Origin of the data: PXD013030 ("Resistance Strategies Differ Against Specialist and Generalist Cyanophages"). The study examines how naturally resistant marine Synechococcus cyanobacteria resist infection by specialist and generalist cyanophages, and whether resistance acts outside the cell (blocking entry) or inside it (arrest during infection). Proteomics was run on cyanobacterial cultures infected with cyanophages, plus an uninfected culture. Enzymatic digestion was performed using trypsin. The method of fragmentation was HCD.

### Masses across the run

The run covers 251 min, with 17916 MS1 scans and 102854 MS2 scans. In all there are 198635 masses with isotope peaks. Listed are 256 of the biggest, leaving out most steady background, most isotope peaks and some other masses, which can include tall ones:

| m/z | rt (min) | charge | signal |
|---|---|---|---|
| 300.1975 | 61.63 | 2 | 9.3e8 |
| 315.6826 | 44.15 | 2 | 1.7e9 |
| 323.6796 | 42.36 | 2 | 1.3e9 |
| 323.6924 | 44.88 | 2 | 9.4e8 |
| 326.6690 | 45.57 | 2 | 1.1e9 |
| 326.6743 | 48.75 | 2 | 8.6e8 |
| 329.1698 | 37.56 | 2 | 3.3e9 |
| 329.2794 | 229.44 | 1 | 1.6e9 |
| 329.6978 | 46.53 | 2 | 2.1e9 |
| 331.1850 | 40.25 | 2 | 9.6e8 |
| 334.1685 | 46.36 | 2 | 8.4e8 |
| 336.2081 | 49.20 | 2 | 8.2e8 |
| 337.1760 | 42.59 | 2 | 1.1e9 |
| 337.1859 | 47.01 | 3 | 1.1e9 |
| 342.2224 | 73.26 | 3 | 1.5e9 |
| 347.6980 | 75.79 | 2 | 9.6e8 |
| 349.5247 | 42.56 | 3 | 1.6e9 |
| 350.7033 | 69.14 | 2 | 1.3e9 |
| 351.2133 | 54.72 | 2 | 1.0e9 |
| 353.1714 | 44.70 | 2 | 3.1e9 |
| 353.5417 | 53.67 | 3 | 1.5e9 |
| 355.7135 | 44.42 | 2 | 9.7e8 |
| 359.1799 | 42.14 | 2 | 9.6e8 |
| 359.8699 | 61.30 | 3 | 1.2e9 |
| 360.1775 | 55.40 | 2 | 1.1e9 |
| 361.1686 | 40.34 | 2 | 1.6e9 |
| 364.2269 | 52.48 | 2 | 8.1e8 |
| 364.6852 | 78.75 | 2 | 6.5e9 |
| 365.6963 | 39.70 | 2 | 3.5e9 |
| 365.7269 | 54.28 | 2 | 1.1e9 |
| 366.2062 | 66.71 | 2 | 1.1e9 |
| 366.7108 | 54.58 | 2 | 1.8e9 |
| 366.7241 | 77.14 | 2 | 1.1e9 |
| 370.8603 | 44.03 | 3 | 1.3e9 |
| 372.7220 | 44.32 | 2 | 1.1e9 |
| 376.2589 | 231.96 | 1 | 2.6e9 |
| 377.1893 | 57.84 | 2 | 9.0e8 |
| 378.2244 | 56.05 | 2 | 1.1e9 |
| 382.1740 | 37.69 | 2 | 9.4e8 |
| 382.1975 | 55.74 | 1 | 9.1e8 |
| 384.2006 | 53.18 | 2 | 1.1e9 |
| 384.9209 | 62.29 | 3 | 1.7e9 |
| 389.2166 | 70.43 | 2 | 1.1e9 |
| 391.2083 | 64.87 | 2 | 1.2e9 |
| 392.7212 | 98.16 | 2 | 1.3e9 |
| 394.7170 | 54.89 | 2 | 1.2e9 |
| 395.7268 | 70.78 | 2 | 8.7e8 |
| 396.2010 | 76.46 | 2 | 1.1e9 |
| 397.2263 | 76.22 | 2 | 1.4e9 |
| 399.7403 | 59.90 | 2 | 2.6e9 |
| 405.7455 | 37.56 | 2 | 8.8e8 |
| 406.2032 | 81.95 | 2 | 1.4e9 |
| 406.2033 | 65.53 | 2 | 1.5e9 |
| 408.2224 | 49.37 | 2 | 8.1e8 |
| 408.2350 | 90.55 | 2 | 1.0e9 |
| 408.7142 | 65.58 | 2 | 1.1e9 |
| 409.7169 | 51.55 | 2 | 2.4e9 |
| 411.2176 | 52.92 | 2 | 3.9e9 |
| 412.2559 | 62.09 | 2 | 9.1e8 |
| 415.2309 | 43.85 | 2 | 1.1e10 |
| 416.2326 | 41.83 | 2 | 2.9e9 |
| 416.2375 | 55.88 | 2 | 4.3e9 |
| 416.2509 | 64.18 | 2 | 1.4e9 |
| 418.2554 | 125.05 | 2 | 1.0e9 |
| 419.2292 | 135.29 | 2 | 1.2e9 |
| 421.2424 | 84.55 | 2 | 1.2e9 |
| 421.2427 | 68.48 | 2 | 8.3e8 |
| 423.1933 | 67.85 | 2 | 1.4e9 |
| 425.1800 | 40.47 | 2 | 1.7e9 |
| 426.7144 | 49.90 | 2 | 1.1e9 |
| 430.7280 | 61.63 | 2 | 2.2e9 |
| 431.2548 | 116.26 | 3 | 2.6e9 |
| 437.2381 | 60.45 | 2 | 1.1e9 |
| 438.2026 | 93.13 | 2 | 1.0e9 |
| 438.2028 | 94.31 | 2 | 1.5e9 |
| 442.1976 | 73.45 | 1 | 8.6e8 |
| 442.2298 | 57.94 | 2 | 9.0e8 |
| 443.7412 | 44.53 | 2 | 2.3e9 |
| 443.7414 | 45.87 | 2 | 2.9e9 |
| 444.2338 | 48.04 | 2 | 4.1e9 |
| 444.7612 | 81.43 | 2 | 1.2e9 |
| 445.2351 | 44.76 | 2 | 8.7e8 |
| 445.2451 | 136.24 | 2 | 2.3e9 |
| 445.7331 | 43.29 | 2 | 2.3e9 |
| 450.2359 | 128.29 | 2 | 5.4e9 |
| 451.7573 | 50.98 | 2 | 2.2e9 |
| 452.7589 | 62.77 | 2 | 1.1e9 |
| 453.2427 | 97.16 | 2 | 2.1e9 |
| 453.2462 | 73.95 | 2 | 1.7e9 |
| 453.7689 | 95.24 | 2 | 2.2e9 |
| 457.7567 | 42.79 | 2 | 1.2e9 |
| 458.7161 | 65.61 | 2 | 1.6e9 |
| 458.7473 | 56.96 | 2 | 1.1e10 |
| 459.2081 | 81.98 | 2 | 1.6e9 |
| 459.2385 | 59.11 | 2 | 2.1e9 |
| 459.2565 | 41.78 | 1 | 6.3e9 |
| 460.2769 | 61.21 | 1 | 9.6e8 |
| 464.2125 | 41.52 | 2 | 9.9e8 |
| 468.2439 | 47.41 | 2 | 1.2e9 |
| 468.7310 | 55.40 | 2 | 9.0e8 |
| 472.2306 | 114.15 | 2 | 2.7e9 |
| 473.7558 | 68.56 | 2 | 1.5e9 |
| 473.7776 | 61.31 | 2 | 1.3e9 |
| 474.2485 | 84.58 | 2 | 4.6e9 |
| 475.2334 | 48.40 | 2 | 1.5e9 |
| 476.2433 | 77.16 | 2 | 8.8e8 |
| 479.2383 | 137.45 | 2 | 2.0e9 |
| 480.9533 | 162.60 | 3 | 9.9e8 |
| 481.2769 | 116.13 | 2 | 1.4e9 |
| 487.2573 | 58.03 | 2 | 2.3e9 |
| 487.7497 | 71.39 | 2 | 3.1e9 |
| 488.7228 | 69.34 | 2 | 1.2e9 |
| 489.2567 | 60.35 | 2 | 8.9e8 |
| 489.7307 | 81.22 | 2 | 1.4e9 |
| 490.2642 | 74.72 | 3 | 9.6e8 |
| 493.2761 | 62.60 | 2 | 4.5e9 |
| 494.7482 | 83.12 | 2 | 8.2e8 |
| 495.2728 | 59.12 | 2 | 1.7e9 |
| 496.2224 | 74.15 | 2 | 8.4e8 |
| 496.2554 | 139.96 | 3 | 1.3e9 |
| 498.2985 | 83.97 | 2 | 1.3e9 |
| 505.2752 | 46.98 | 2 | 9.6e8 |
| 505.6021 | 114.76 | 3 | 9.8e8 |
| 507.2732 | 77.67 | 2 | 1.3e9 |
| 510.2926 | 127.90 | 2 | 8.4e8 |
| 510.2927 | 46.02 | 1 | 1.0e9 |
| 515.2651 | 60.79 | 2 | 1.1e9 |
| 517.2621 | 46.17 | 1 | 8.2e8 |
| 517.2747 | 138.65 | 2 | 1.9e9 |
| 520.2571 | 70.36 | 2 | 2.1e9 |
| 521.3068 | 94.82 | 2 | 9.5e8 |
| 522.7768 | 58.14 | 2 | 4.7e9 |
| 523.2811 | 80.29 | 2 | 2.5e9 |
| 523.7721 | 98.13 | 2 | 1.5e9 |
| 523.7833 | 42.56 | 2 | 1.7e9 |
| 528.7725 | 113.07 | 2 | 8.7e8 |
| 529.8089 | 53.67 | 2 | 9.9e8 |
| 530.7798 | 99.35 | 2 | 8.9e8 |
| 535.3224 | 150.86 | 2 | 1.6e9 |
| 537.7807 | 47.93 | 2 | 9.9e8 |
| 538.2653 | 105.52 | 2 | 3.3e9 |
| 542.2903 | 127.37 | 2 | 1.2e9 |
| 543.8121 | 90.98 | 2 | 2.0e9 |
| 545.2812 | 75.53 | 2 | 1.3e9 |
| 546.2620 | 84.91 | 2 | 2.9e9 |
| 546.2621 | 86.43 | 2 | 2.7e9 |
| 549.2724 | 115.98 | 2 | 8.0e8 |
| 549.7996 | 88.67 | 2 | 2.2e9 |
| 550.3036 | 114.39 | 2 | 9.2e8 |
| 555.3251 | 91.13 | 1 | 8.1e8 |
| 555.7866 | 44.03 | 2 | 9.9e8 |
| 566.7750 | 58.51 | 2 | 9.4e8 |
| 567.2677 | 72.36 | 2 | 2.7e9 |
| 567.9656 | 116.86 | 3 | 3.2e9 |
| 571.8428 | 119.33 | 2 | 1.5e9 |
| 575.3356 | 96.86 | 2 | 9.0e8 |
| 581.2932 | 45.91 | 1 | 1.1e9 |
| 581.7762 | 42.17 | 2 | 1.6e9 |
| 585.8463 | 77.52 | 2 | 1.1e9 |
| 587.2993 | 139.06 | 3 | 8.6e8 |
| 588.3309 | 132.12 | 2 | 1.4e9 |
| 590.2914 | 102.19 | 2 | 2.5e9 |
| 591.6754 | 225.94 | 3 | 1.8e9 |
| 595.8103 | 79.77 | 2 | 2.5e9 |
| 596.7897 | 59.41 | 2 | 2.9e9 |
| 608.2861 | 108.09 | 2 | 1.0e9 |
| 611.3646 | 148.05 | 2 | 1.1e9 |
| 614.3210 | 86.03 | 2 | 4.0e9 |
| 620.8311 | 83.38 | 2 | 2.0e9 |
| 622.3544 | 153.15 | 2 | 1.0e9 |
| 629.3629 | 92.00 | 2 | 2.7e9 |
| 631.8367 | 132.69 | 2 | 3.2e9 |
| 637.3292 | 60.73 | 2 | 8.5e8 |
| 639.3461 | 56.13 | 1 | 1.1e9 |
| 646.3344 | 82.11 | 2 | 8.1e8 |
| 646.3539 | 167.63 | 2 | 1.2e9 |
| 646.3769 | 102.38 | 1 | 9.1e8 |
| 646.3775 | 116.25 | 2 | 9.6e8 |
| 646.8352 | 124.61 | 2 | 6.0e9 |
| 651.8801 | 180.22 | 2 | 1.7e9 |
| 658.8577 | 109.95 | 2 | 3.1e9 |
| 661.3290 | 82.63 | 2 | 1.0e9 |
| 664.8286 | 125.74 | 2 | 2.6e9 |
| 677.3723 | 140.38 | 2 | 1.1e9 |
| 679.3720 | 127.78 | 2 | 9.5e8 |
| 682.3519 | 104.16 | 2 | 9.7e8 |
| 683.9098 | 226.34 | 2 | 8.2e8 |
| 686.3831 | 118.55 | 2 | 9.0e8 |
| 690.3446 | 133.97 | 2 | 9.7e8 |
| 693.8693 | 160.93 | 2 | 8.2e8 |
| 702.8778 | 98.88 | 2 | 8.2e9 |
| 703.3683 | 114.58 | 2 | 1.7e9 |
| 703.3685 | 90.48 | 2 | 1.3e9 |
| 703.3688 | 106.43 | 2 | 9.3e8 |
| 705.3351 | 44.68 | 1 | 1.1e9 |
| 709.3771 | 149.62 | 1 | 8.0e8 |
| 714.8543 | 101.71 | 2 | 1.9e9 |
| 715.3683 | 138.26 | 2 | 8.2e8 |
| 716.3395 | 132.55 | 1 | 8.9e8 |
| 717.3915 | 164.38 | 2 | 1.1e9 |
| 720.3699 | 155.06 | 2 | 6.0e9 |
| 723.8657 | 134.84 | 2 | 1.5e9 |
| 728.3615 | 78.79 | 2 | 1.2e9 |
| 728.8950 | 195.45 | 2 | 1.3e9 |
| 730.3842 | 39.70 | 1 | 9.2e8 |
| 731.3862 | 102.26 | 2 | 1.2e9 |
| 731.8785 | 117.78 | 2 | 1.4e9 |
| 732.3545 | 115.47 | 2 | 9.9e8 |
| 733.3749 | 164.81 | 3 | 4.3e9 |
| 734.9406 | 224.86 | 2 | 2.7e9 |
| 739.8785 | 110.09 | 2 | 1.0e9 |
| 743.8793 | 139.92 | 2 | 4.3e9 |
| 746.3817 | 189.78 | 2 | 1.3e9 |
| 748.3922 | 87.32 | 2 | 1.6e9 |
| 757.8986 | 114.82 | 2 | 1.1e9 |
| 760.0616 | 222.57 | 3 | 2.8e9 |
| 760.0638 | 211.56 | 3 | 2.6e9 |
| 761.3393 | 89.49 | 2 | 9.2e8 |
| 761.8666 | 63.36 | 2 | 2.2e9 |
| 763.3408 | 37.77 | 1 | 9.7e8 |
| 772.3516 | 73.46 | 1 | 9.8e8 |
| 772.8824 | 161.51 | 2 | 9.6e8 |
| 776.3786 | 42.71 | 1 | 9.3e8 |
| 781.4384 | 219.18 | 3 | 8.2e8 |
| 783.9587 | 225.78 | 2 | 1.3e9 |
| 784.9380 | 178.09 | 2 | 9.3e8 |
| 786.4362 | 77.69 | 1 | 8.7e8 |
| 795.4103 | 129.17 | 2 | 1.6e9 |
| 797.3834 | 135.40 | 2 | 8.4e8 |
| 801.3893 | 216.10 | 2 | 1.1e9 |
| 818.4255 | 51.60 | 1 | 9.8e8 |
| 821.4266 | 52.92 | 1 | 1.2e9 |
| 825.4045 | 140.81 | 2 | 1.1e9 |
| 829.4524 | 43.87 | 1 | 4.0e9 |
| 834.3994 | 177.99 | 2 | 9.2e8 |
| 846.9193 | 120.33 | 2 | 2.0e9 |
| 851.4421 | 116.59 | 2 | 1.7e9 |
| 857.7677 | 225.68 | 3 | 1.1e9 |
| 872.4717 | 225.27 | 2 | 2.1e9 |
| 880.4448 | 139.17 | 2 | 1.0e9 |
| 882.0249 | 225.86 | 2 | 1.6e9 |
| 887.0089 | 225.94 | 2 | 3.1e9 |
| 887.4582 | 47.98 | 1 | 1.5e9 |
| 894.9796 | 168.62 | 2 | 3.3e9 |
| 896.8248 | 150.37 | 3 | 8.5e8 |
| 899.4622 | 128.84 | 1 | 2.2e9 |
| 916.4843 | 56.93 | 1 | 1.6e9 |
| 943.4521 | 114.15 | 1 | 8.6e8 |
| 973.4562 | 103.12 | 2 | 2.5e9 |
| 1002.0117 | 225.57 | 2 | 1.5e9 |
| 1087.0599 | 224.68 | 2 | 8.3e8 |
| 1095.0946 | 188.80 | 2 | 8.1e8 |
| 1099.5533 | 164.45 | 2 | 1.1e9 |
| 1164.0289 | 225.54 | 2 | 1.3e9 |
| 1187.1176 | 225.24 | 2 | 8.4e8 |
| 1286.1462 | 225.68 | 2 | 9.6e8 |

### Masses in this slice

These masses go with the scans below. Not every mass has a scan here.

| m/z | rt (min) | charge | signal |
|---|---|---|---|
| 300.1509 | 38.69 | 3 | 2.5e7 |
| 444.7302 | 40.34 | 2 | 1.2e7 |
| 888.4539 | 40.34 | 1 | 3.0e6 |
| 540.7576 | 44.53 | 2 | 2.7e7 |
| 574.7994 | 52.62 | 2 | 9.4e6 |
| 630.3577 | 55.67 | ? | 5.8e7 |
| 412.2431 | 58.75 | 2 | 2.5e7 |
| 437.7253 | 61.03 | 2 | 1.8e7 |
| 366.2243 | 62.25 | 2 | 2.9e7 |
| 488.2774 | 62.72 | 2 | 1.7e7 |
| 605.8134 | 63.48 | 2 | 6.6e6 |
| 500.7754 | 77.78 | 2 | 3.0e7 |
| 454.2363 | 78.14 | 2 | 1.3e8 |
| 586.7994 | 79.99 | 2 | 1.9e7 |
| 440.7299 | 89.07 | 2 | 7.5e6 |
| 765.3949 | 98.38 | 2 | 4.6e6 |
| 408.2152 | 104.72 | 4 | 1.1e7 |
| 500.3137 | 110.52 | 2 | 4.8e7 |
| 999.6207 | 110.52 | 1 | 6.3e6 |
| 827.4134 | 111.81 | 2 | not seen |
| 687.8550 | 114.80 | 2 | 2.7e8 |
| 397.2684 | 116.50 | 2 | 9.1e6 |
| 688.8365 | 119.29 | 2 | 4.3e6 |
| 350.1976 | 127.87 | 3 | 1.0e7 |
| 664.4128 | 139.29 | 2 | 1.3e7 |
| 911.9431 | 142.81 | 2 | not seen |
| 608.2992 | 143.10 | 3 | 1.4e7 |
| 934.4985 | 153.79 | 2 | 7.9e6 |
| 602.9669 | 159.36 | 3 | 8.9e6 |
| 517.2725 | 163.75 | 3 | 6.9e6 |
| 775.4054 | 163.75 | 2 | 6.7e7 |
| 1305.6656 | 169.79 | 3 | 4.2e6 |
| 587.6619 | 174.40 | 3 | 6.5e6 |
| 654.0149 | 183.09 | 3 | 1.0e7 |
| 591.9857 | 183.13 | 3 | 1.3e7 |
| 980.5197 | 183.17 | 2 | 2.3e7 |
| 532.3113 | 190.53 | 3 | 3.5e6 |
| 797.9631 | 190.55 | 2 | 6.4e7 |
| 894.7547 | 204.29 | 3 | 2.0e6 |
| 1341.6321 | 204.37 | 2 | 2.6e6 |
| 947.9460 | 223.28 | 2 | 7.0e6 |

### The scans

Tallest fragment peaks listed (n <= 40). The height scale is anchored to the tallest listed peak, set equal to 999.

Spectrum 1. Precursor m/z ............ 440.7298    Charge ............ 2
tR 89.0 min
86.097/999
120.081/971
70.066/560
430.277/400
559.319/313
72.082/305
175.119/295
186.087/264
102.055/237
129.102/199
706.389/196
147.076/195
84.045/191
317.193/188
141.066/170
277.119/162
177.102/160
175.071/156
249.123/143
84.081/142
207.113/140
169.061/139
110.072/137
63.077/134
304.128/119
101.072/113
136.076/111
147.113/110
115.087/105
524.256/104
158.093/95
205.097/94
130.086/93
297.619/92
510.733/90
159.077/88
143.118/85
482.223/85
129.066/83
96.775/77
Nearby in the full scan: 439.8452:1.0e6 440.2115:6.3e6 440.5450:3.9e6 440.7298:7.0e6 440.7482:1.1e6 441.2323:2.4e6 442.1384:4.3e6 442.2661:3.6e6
Possible identities: {"SSFELAAR": "very high"}
Fragment matches:
immonium E-H2O: 84.045
immonium L/I: 86.097
immonium E: 102.055
immonium F: 120.081
a2: 147.076
y1-NH3: 158.093
b2: 175.071
y1: 175.119
internal-FE-CO: 249.123
internal-FE: 277.119
b3-H2O: 304.128
y3: 317.193
y4: 430.277
y5: 559.319
y6: 706.389

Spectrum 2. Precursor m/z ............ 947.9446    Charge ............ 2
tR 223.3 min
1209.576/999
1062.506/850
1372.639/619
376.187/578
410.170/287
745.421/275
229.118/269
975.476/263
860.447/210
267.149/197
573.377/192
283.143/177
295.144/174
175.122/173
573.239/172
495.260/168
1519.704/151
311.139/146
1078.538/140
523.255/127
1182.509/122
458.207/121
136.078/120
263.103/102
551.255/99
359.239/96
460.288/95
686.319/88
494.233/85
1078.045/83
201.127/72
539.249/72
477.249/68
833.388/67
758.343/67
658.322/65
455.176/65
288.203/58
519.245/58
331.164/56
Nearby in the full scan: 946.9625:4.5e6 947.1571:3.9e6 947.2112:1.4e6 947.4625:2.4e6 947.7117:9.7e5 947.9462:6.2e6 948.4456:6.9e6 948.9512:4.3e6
Possible identities: none found

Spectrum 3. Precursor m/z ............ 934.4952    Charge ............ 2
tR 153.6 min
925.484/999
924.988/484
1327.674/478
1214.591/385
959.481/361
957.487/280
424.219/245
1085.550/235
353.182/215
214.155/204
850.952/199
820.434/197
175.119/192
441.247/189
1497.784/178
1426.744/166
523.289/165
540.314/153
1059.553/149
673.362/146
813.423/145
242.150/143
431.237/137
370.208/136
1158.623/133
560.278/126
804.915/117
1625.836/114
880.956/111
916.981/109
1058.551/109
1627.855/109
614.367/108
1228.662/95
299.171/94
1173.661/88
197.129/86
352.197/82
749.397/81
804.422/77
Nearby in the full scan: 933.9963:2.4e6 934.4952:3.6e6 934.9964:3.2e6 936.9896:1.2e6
Possible identities: {"QLQAVIEQHFLEQGAR via the M+1 peak": "very high"}
Fragment matches:
y1: 175.119
a2: 214.155
b2: 242.150
internal-QAV: 299.171
b3-H2O: 352.197
b3-NH3: 353.182
b3: 370.208
b4-NH3: 424.219
y4: 431.237
b4: 441.247
b5-NH3: 523.289
b5: 540.314
y5: 560.278
y6: 673.362
y13++: 749.397
y14-H2O++: 804.422
y14-NH3++: 804.915
y14++: 813.423
y7: 820.434
parent-H2O++: 924.988
parent-NH3++: 925.484
y8: 957.487
y9: 1085.550
y10: 1214.591
y11: 1327.674
y12: 1426.744
y13: 1497.784
y14: 1625.836

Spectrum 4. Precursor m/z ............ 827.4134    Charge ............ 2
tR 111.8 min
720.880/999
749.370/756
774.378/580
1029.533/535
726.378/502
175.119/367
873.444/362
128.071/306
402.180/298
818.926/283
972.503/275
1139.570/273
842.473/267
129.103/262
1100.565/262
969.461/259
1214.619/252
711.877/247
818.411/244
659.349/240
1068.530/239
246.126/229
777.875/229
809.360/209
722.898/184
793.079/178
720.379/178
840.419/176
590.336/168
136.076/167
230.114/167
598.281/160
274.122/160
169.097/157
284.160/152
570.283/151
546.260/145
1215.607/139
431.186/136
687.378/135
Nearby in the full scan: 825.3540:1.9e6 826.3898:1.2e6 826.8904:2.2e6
Possible identities: {"VGPGENAGVVDLGEGQR": "very high"}
Fragment matches:
a2: 129.103
y1: 175.119
y5: 546.260
y6: 659.349
y15++: 749.370
y7: 774.378
y16++: 777.875
parent-H2O++: 818.411
y8: 873.444
y9: 972.503
y10: 1029.533
y11: 1100.565
y12: 1214.619

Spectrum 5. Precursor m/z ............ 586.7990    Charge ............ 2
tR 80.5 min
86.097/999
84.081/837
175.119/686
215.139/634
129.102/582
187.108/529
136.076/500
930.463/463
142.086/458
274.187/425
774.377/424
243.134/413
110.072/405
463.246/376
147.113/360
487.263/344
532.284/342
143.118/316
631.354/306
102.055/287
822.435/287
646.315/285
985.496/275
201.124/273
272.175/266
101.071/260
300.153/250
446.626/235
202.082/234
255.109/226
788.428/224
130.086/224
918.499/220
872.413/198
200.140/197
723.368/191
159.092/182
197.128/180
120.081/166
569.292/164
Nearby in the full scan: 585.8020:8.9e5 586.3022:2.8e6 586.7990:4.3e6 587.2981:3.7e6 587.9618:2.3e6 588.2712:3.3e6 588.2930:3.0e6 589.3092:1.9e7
Possible identities: {"LEGVQADADVR": "very high"}
Fragment matches:
immonium L/I: 86.097
immonium Q: 101.071
immonium E: 102.055
y1: 175.119
a2: 215.139
b2: 243.134
y2: 274.187
b3: 300.153
y6: 646.315
y7: 774.377
y9: 930.463

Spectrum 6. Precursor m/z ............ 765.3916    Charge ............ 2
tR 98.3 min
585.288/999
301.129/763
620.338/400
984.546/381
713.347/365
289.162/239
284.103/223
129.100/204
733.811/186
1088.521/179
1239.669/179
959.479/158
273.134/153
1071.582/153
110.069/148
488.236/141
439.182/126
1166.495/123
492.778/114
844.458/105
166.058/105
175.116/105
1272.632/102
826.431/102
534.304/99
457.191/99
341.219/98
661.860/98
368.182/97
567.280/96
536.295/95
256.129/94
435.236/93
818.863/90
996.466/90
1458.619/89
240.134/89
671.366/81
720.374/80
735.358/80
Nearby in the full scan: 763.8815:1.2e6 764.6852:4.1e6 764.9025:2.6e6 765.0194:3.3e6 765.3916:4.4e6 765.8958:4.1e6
Possible identities: {"KEAIEN[+0.9840]DLIVDNR": "high"}
Fragment matches:
y1: 175.116
b2-H2O: 240.134
y2: 289.162
y7-H2O: 826.431
y7: 844.458
y8: 959.479
y9: 1088.521
y11: 1272.632

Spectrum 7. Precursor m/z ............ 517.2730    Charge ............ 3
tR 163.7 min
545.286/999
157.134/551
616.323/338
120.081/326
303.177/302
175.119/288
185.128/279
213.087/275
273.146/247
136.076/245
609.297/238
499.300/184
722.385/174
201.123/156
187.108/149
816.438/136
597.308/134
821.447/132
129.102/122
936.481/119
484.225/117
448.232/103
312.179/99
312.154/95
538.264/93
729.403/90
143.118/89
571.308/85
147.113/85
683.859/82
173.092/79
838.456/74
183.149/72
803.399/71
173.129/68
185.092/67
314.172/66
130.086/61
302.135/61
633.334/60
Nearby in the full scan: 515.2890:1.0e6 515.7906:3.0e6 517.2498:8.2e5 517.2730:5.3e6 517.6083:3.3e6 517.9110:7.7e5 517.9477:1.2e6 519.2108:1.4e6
Possible identities: {"ALEVSAYSLAPLC[+57.0215]R": "very high"}
Fragment matches:
immonium Y: 136.076
a2: 157.134
internal-SL-CO: 173.129
y1: 175.119
b2: 185.128
internal-VS: 187.108
internal-SL: 201.123
y4++: 273.146
b3: 314.172
y3: 448.232
y4: 545.286
b6: 571.308
y5: 616.323
y6: 729.403
b8-H2O: 803.399
y7: 816.438

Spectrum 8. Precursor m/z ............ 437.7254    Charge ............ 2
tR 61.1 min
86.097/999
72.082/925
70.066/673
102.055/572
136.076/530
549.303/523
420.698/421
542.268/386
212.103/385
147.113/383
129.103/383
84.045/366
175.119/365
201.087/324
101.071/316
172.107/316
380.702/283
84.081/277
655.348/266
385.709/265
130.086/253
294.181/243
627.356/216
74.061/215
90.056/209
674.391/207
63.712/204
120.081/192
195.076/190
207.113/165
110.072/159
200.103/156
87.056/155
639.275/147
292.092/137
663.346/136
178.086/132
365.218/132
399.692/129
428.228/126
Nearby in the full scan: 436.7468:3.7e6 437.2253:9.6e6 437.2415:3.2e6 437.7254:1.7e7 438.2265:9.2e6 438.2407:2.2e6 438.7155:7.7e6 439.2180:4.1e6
Possible identities: {"NPNPSAFK": "high"}
Fragment matches:
immonium P: 70.066
immonium K-NH3: 84.081
a1: 87.056
immonium F: 120.081
y1-H2O: 129.103
y1-NH3: 130.086
y1: 147.113
b2-NH3: 195.076
b2: 212.103
y2: 294.181
y3: 365.218
y7++: 380.702
y5: 549.303
y6: 663.346

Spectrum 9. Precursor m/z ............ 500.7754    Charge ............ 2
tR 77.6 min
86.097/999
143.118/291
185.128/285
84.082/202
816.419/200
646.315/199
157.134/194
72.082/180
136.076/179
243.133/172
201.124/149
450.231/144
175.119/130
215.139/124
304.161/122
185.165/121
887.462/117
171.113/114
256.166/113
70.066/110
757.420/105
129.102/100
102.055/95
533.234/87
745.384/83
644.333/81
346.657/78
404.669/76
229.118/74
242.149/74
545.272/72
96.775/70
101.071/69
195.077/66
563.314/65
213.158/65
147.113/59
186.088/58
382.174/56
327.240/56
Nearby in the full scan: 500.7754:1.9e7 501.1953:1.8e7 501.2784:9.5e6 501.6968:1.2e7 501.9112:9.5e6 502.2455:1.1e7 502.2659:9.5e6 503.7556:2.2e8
Possible identities: {"IAAVLNDER": "very high"}
Fragment matches:
immonium V: 72.082
immonium L/I: 86.097
immonium E: 102.055
internal-AV-CO: 143.118
a2: 157.134
internal-AV: 171.113
y1: 175.119
b2: 185.128
internal-VL-CO: 185.165
internal-VL: 213.158
internal-AAV: 242.149
b3: 256.166
y2: 304.161
y4: 533.234
y5: 646.315
y6: 745.384
y7: 816.419
y8: 887.462

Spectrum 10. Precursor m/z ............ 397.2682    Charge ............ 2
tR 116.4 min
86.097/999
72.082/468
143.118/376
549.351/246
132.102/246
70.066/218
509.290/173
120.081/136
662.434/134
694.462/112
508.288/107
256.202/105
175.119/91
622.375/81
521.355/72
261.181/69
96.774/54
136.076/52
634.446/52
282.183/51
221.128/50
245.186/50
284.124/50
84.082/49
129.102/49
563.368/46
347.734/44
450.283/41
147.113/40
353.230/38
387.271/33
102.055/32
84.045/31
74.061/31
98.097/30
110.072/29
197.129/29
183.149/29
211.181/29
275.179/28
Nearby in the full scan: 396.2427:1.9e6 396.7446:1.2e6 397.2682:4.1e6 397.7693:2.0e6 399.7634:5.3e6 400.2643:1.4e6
Possible identities: {"VPRPVLL": "very high"}
Fragment matches:
immonium P: 70.066
immonium V: 72.082
immonium L/I: 86.097
y1: 132.102
b2: 197.129
y2: 245.186
b5++: 275.179
y6++: 347.734
b3: 353.230
b4: 450.283
a5: 521.355
b5: 549.351
internal-PRPVL: 563.368
b6: 662.434
y6: 694.462

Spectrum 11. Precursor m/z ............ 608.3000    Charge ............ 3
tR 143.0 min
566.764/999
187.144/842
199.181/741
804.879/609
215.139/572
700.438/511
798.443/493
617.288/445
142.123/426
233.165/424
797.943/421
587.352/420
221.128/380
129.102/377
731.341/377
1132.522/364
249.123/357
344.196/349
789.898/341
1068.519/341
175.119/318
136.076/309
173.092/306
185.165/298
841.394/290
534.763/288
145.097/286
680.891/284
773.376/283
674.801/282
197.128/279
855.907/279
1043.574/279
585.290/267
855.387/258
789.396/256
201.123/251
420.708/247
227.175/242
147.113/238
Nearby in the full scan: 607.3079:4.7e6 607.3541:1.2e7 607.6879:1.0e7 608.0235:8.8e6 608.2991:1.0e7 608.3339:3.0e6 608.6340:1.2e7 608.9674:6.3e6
Possible identities: {"ITFLDTPGHEAFTAM[+15.9949]R": "low", "LTFLDTPGHEAFTAM[+15.9949]R": "low"}
The I/L forms fit the peaks equally well.
Fragment matches (first sequence):
y1: 175.119
a2: 187.144
b2-H2O: 197.128
b2: 215.139
b3-H2O: 344.196
y10-CH4SO++: 534.763
y10++: 566.764
y11-CH4SO++: 585.290
y11++: 617.288
y12++: 674.801
y13++: 731.341
y14++: 804.879
y7: 841.394
y10-CH4SO: 1068.519
y10: 1132.522

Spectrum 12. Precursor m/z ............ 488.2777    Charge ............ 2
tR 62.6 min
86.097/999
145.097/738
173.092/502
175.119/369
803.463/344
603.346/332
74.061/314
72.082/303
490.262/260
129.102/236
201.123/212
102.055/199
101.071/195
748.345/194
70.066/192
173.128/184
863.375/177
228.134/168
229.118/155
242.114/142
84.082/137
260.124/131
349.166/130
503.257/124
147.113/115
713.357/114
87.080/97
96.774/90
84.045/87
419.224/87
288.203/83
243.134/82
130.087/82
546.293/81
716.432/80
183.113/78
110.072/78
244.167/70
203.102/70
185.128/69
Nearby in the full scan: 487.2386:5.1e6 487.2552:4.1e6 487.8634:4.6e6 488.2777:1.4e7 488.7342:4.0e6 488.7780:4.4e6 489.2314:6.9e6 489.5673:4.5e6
Possible identities: {"TASLIANSAK": "very high"}
Fragment matches:
a1: 74.061
immonium K-NH3: 84.082
immonium L/I: 86.097
y1-H2O: 129.102
y1-NH3: 130.087
a2: 145.097
y1: 147.113
b2: 173.092
internal-IA: 185.128
y2-NH3: 201.123
b3-H2O: 242.114
b3: 260.124
y4: 419.224
y5: 490.262
y6: 603.346
y7: 716.432
y8: 803.463

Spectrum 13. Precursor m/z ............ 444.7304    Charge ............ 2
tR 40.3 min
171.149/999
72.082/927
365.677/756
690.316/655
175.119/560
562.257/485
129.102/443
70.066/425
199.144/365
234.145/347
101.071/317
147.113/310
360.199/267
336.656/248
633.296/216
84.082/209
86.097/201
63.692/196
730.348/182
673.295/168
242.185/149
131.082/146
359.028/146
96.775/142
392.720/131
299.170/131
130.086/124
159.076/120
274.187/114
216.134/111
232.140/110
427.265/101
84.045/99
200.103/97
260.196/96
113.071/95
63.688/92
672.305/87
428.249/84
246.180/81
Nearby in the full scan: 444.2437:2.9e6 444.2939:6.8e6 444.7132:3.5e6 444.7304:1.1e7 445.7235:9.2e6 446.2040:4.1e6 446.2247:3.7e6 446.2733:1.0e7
Possible identities: {"VVQSDQGR": "very high"}
Fragment matches:
immonium V: 72.082
immonium Q-NH3: 84.045
immonium Q: 101.071
a2: 171.149
y1: 175.119
b2: 199.144
y2: 232.140
y6-H2O++: 336.656
y3: 360.199
y5: 562.257
y6-H2O: 672.305
y6-NH3: 673.295
y6: 690.316

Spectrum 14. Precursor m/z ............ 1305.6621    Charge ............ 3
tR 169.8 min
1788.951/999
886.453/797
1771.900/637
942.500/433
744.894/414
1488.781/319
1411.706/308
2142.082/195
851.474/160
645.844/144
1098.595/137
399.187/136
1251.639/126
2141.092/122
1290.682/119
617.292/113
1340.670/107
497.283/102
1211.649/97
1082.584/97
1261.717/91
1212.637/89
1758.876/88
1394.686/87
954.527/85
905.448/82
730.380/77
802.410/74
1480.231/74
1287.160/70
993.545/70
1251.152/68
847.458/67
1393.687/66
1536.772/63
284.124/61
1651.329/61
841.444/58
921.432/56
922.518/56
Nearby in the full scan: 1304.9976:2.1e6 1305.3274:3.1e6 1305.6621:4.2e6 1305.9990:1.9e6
Possible identities: {"VVVVEEC[+57.0215]MKTGGIGAELIALITEHC[+57.0215]FDDLDARPVR via the M+2 peak": "low"}
Fragment matches:
b14++: 730.380
y26-NH3++: 1411.706
y31++: 1758.876
b32++: 1771.900
y18: 2141.092
y18 isotope: 2142.082

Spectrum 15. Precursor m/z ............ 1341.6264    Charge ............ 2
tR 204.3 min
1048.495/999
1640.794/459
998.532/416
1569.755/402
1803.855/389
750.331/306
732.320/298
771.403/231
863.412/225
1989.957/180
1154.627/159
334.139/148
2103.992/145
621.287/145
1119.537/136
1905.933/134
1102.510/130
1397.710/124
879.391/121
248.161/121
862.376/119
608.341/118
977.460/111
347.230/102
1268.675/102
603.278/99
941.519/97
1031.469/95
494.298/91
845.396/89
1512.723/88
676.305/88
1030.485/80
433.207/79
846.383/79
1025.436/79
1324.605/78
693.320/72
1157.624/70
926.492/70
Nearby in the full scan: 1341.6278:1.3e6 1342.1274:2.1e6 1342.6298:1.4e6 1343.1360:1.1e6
Possible identities: {"YSTVQNWYAGDENGVGGIYNFVTK": "very high"}
Fragment matches:
y2: 248.161
b3-H2O: 334.139
y3: 347.230
b4-H2O: 433.207
y4: 494.298
y5: 608.341
b6: 693.320
y6: 771.403
b7-NH3: 862.376
b7: 879.391
y8: 941.519
y9: 998.532
b8-NH3: 1025.436
y11: 1154.627
y12: 1268.675
y13: 1397.710
y14: 1512.723
y15: 1569.755
y16: 1640.794
y17: 1803.855
y18: 1989.957
y19: 2103.992

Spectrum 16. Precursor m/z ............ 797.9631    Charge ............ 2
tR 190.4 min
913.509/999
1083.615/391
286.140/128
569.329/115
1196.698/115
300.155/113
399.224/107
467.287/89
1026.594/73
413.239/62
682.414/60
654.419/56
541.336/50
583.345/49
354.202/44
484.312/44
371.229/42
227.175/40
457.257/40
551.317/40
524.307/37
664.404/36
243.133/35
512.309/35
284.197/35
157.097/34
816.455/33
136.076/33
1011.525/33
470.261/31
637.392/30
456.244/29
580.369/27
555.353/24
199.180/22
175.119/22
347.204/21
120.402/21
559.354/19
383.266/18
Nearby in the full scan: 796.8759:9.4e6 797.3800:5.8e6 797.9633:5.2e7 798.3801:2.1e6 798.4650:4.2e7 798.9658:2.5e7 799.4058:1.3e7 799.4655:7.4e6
Possible identities: {"VGELLGLPGAELISAR": "very high"}
Fragment matches:
b2: 157.097
y1: 175.119
internal-LL-CO: 199.180
internal-LL: 227.175
internal-EL: 243.133
internal-LLG: 284.197
b3: 286.140
internal-GEL: 300.155
a4: 371.229
b4: 399.224
internal-GELL: 413.239
y9++: 457.257
a5: 484.312
b5: 512.309
a6: 541.336
b6-H2O: 551.317
y5: 559.354
b6: 569.329
a7: 654.419
b7-H2O: 664.404
b7: 682.414
y8: 816.455
y9: 913.509
y10: 1026.594
y11: 1083.615
y12: 1196.698

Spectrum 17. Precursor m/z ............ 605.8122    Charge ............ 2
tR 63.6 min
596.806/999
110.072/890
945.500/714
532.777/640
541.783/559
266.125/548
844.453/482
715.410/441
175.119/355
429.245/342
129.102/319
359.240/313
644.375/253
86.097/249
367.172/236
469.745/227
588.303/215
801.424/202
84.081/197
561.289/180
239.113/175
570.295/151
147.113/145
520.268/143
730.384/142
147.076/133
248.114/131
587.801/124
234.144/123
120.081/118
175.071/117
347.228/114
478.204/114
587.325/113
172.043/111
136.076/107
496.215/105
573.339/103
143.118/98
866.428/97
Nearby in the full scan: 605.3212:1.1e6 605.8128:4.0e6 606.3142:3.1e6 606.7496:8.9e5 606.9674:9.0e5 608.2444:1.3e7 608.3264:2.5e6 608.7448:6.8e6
Possible identities: {"AGHTEAAVDLAR": "very high"}
Fragment matches:
immonium L/I: 86.097
immonium H: 110.072
y1: 175.119
internal-HT: 239.113
b3-H2O: 248.114
b3: 266.125
y3: 359.240
b4: 367.172
b5-H2O: 478.204
b5: 496.215
y10-H2O++: 532.777
y10++: 541.783
y11-H2O++: 561.289
y11++: 570.295
y5: 573.339
parent-H2O++: 596.806
y6: 644.375
y7: 715.410
y8: 844.453
y9: 945.500

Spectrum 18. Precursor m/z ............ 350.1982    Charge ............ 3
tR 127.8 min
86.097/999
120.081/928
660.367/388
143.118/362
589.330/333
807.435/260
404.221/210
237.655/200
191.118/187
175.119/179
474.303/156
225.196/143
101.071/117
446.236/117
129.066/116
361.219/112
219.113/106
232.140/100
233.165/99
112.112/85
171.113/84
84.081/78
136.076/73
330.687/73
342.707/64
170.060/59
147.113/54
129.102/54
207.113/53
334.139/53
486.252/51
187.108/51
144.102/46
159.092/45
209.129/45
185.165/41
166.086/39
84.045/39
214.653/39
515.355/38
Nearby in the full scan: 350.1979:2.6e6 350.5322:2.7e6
Possible identities: {"AGIFADLK[+58.0055]R": "moderate"}
Fragment matches:
immonium L/I: 86.097
a2: 101.071
immonium F: 120.081
b2: 129.066
internal-GI-CO: 143.118
internal-GI: 171.113
y1: 175.119
internal-FA-CO: 191.118
internal-FA: 219.113
y3++: 237.655
y5++: 330.687
internal-FAD: 334.139
y2: 361.219
y6++: 404.221
y3: 474.303
internal-ADLK[+58.0055]: 486.252
y4: 589.330
y5: 660.367
y6: 807.435

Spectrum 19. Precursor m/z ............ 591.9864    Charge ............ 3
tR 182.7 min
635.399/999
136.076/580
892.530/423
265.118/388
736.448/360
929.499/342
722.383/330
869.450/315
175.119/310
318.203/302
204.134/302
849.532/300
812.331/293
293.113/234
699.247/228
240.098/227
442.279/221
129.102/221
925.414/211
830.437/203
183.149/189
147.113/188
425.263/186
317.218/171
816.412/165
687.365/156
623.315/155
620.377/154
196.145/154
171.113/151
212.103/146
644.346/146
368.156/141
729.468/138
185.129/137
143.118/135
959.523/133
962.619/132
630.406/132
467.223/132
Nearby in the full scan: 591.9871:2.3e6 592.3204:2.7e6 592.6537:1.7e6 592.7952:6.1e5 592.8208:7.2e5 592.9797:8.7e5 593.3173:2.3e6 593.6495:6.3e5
Possible identities: {"M[+15.9949]GFAM[+15.9949]ELILTPIIHR": "very high"}
Fragment matches:
y1: 175.119
y5++: 318.203
y3: 425.263
y5: 635.399
b6: 699.247
y6: 736.448
b7: 812.331
y7: 849.532
b8: 925.414
y8: 962.619

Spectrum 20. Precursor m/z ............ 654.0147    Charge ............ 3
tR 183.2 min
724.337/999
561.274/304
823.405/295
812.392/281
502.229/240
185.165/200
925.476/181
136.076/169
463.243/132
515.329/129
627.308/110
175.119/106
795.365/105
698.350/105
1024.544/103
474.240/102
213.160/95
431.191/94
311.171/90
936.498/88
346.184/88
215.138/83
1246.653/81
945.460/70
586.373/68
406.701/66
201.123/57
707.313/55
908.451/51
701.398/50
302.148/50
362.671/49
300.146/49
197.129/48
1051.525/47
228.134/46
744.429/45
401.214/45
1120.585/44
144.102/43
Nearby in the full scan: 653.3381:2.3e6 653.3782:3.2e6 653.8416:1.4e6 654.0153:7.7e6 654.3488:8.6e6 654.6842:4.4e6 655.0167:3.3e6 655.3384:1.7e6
Possible identities: {"LVPGFEAPVNLVYSQGNR": "high"}
Fragment matches:
immonium Y: 136.076
y1: 175.119
a2: 185.165
internal-VP: 197.129
b2: 213.160
internal-NL: 228.134
internal-PGF: 302.148
internal-PVN: 311.171
y3: 346.184
y6++: 362.671
internal-PGFE: 431.191
y4: 474.240
internal-PGFEA: 502.229
y5: 561.274
y6-NH3: 707.313
y6: 724.337
y7: 823.405
y8: 936.498
b10: 1024.544
y11: 1246.653

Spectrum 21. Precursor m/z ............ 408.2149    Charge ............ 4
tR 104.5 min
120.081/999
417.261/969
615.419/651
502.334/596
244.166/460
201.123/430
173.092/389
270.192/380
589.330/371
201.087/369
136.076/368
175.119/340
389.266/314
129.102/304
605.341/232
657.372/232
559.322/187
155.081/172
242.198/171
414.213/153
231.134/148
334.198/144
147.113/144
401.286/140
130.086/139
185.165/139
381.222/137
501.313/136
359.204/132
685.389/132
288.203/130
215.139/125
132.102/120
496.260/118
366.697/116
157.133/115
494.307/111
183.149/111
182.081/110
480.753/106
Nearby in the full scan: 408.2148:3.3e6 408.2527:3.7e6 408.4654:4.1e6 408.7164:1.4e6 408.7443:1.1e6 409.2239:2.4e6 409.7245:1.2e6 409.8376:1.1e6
Possible identities: {"RIFPGGDTEYLHPK": "very high"}
Fragment matches:
immonium F: 120.081
y1-H2O: 129.102
y1-NH3: 130.086
immonium Y: 136.076
y1: 147.113
internal-PG: 155.081
a2: 242.198
y2: 244.166
b2: 270.192
y3: 381.222
a3: 389.266
internal-YLH: 414.213
b3: 417.261
y4: 494.307
y5: 657.372

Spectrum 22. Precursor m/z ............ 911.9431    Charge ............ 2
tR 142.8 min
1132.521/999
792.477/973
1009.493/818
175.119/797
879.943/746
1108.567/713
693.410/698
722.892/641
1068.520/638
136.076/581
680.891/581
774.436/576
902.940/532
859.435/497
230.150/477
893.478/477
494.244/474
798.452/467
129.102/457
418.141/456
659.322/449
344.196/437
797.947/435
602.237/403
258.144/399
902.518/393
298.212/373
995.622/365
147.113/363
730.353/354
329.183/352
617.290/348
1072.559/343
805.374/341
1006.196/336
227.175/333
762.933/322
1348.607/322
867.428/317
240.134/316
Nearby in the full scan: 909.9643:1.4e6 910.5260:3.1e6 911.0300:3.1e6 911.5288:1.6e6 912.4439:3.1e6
Possible identities: {"LTFLDTPGHEAFTAM[+15.9949]R": "very low", "ITFLDTPGHEAFTAM[+15.9949]R": "very low", "LTFLDTP[+15.9949]GHEAFTAMR": "very low"}
Fragment matches (first sequence):
y1: 175.119
b3-H2O: 344.196
y4: 494.244
y11++: 617.290
parent-CH4SO++: 879.943
parent-H2O++: 902.940
y10-CH4SO: 1068.520
y10: 1132.521
y12: 1348.607

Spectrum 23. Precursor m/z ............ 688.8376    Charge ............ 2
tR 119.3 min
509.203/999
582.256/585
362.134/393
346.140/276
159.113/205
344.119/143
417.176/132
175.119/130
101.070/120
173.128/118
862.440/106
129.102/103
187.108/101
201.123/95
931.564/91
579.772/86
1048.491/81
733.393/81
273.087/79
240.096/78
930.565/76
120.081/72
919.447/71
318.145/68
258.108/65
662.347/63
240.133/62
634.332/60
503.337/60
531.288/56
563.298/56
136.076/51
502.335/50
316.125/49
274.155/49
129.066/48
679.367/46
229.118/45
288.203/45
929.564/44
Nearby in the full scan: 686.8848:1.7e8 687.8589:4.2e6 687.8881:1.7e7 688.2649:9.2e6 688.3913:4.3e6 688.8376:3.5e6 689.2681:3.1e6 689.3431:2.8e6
Possible identities: {"SLQES[+27.9949]AASELASR": "low"}
Fragment matches:
immonium Q: 101.070
a2: 173.128
y1: 175.119
b2: 201.123
y11-H2O++: 579.772
y6: 662.347
y9: 919.447
y10: 1048.491

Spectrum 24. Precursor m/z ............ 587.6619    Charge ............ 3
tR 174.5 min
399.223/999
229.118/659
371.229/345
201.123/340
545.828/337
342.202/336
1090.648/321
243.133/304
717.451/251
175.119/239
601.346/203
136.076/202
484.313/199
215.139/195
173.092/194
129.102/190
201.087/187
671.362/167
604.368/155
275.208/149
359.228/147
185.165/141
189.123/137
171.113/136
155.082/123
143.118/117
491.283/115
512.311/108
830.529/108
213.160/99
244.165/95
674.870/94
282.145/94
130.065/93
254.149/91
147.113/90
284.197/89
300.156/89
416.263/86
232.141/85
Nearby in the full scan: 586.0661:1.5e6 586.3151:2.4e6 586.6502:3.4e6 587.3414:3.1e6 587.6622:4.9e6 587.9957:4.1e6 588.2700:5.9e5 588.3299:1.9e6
Possible identities: {"EAVLEEPYILLTDKK": "very high"}
Fragment matches:
y1-H2O: 129.102
immonium Y: 136.076
y1: 147.113
a2: 173.092
b2: 201.087
y2: 275.208
b3-H2O: 282.145
internal-AVL: 284.197
b3: 300.156
internal-VLE: 342.202
y6++: 359.228
y4: 491.283
y9++: 545.828
y10-H2O++: 601.346
y5: 604.368
y11++: 674.870
y6: 717.451
y7: 830.529
y9: 1090.648

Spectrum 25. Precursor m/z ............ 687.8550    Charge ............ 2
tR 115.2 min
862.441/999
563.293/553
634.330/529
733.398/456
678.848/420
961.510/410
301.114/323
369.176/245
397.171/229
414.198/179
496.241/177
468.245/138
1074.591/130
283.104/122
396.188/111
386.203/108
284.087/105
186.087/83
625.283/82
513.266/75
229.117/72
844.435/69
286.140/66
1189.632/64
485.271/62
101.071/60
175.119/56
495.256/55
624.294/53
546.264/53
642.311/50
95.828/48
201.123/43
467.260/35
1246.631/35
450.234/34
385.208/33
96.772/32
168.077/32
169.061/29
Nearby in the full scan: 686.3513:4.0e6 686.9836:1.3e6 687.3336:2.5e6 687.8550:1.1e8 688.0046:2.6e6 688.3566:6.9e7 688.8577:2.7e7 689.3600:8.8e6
Possible identities: unidentified

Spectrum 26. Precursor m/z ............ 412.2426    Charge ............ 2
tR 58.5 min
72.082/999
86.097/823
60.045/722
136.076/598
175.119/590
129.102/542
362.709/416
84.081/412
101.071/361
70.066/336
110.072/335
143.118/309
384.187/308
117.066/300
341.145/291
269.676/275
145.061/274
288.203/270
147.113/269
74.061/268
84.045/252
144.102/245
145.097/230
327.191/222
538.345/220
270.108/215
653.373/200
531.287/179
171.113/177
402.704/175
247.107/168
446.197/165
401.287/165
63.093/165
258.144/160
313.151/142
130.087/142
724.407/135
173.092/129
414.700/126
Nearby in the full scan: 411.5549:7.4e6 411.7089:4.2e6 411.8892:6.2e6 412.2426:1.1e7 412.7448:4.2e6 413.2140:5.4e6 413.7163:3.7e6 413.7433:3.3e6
Possible identities: {"VADHLLR": "very high"}
Fragment matches:
immonium V: 72.082
immonium L/I: 86.097
immonium H: 110.072
a2: 143.118
b2: 171.113
y1: 175.119
a3: 258.144
y4++: 269.676
y2: 288.203
y5++: 327.191
y6++: 362.709
y3: 401.287
y4: 538.345
y5: 653.373
y6: 724.407

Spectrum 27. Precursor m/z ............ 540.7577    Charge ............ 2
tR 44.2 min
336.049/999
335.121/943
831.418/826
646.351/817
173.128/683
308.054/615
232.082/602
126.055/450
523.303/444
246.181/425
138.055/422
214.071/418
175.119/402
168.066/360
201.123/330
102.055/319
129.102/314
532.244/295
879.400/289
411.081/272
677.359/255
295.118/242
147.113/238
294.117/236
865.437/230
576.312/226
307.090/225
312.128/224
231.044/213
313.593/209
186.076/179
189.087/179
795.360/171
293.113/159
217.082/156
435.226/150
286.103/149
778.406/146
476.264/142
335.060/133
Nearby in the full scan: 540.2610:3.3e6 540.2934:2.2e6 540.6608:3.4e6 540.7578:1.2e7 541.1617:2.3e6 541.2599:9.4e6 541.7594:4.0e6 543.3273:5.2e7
Possible identities: unassigned

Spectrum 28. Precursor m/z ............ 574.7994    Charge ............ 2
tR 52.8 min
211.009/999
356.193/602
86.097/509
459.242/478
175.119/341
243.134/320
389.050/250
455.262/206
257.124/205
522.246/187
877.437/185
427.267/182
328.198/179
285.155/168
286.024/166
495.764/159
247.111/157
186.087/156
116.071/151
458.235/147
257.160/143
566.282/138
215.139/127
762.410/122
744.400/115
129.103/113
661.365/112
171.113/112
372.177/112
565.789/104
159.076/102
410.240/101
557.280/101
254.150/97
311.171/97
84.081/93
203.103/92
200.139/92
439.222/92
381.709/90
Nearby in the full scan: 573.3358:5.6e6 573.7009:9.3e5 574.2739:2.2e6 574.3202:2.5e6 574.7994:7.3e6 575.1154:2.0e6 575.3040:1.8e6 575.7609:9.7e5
Possible identities: {"GTLDTSGVKDR": "very high"}
Fragment matches:
immonium K-NH3: 84.081
immonium L/I: 86.097
b2: 159.076
y1: 175.119
b3-H2O: 254.150
y7++: 381.709
y8++: 439.222
y9++: 495.764
parent-H2O++: 565.789
parent-NH3++: 566.282
y6: 661.365
y7-H2O: 744.400
y7: 762.410
y8: 877.437

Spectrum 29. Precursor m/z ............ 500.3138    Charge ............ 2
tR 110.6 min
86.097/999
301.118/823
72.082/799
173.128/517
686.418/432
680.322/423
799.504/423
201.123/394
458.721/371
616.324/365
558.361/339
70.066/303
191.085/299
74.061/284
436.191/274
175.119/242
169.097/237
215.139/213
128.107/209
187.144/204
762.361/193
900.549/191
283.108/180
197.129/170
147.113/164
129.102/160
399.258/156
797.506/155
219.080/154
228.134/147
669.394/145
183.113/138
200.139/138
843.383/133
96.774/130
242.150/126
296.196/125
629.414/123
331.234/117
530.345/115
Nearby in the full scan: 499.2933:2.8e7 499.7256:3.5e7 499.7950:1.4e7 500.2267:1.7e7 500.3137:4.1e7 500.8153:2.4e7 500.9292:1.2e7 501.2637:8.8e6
Possible identities: {"VTIQVQALK": "very high"}
Fragment matches:
immonium V: 72.082
immonium T: 74.061
immonium L/I: 86.097
y1-H2O: 129.102
y1: 147.113
a2: 173.128
b2-H2O: 183.113
internal-TI-CO: 187.144
internal-TI-H2O: 197.129
internal-QV-CO: 200.139
b2: 201.123
internal-TI: 215.139
internal-QV: 228.134
internal-IQ: 242.150
b3-H2O: 296.196
y3: 331.234
y5: 558.361
b6: 669.394
y6: 686.418
y7: 799.504
y8: 900.549

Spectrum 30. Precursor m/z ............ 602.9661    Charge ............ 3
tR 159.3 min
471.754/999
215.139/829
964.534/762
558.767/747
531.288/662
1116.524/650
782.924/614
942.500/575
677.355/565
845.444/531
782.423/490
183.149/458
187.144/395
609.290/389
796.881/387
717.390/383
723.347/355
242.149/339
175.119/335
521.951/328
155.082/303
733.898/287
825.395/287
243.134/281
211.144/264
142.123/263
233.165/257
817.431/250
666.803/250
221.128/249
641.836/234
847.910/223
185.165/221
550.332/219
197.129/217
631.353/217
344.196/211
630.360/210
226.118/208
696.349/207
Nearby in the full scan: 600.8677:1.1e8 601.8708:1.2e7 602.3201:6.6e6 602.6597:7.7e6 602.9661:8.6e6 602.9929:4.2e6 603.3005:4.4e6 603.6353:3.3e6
Possible identities: {"ITFLDTPGHEAFTAMR": "low", "LTFLDTPGHEAFTAMR": "low"}
The I/L forms fit the peaks equally well.
Fragment matches (first sequence):
y1: 175.119
a2: 187.144
b2-H2O: 197.129
b2: 215.139
b3-H2O: 344.196
y10++: 558.767
y11++: 609.290
y12++: 666.803
y6: 696.349
y13++: 723.347
y14++: 796.881
y7: 825.395
b8: 845.444
y10: 1116.524

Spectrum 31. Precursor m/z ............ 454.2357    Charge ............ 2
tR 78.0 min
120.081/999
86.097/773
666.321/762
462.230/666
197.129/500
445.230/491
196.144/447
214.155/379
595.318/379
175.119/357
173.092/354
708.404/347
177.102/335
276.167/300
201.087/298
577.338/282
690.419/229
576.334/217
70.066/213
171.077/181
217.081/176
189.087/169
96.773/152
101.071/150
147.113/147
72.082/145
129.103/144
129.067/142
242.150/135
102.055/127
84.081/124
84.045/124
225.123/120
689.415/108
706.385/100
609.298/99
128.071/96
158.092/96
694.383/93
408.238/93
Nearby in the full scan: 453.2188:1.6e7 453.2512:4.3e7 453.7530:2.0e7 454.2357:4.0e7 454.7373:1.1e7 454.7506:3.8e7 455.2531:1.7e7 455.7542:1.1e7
Possible identities: {"QIGFGETR": "low", "QLGFGETR": "low"}
The I/L forms fit the peaks equally well.
Fragment matches (first sequence):
immonium E-H2O: 84.045
immonium L/I: 86.097
a1: 101.071
immonium E: 102.055
immonium F: 120.081
y1-NH3: 158.092
y1: 175.119
a2: 214.155
b2-NH3: 225.123
b2: 242.150
y2: 276.167
parent-H2O++: 445.230
y4: 462.230
y5: 609.298
y6: 666.321

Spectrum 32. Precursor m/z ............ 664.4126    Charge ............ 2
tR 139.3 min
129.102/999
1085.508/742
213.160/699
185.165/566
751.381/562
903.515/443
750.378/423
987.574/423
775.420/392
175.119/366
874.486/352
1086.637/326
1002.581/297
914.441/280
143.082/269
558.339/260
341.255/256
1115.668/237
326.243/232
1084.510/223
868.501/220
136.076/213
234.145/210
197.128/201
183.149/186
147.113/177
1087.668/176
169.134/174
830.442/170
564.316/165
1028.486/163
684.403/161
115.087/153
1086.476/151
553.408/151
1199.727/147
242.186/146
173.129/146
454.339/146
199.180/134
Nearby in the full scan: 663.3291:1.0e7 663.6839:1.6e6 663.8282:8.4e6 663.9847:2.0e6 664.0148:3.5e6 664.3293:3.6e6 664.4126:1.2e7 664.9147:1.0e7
Possible identities: {"KLVIVAEEVLSK": "very high"}
Fragment matches:
y1-H2O: 129.102
y1: 147.113
y2: 234.145
b2: 242.186
internal-LVI: 326.243
b3: 341.255
b4: 454.339
b5: 553.408
y7: 775.420
y8: 874.486
y9: 987.574
y10: 1086.637
y11: 1199.727

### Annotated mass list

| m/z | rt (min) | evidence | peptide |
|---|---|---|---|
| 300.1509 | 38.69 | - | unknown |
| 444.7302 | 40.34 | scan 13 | VVQSDQGR |
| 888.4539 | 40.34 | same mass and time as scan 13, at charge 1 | VVQSDQGR |
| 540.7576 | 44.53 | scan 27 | unknown |
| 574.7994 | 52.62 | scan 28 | GTLDTSGVKDR |
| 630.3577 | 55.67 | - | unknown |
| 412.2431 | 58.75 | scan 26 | VADHLLR |
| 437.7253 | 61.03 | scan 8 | NPNPSAFK |
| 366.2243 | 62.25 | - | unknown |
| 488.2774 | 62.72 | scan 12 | TASLIANSAK |
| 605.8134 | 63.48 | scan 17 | AGHTEAAVDLAR |
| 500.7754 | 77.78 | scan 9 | IAAVLNDER |
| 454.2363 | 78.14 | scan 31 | QIGFGETR (I or L uncertain) |
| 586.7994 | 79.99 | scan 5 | LEGVQADADVR |
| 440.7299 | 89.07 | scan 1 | SSFELAAR |
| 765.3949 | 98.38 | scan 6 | KEAIEN[+0.9840]DLIVDNR |
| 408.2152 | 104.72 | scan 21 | RIFPGGDTEYLHPK |
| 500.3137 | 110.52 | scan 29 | VTIQVQALK |
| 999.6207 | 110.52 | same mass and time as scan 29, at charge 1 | VTIQVQALK |
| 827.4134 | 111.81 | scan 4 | VGPGENAGVVDLGEGQR |
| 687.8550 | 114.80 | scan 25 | unknown |
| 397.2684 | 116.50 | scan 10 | VPRPVLL |
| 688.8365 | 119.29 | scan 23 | SLQES[+27.9949]AASELASR (only a guess) |
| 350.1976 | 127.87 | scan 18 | AGIFADLK[+58.0055]R (uncertain) |
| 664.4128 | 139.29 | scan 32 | KLVIVAEEVLSK |
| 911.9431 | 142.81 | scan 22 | LTFLDTPGHEAFTAM[+15.9949]R (site uncertain) |
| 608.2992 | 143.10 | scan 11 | ITFLDTPGHEAFTAM[+15.9949]R (I or L uncertain) |
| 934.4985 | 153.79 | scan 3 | QLQAVIEQHFLEQGAR via the M+1 peak |
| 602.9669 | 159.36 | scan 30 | ITFLDTPGHEAFTAMR (I or L uncertain) |
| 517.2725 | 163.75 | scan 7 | ALEVSAYSLAPLC[+57.0215]R |
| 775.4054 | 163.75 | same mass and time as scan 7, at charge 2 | ALEVSAYSLAPLC[+57.0215]R |
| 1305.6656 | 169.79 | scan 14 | VVVVEEC[+57.0215]MKTGGIGAELIALITEHC[+57.0215]FDDLDARPVR via the M+2 peak (only a guess) |
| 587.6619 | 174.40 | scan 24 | EAVLEEPYILLTDKK |
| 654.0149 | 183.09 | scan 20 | LVPGFEAPVNLVYSQGNR |
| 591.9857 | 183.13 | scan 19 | M[+15.9949]GFAM[+15.9949]ELILTPIIHR |
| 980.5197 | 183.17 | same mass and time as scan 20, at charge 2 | LVPGFEAPVNLVYSQGNR |
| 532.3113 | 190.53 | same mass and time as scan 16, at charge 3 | VGELLGLPGAELISAR |
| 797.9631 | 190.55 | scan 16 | VGELLGLPGAELISAR |
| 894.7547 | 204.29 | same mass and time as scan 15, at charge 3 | YSTVQNWYAGDENGVGGIYNFVTK |
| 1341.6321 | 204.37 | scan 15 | YSTVQNWYAGDENGVGGIYNFVTK |
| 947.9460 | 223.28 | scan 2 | unknown |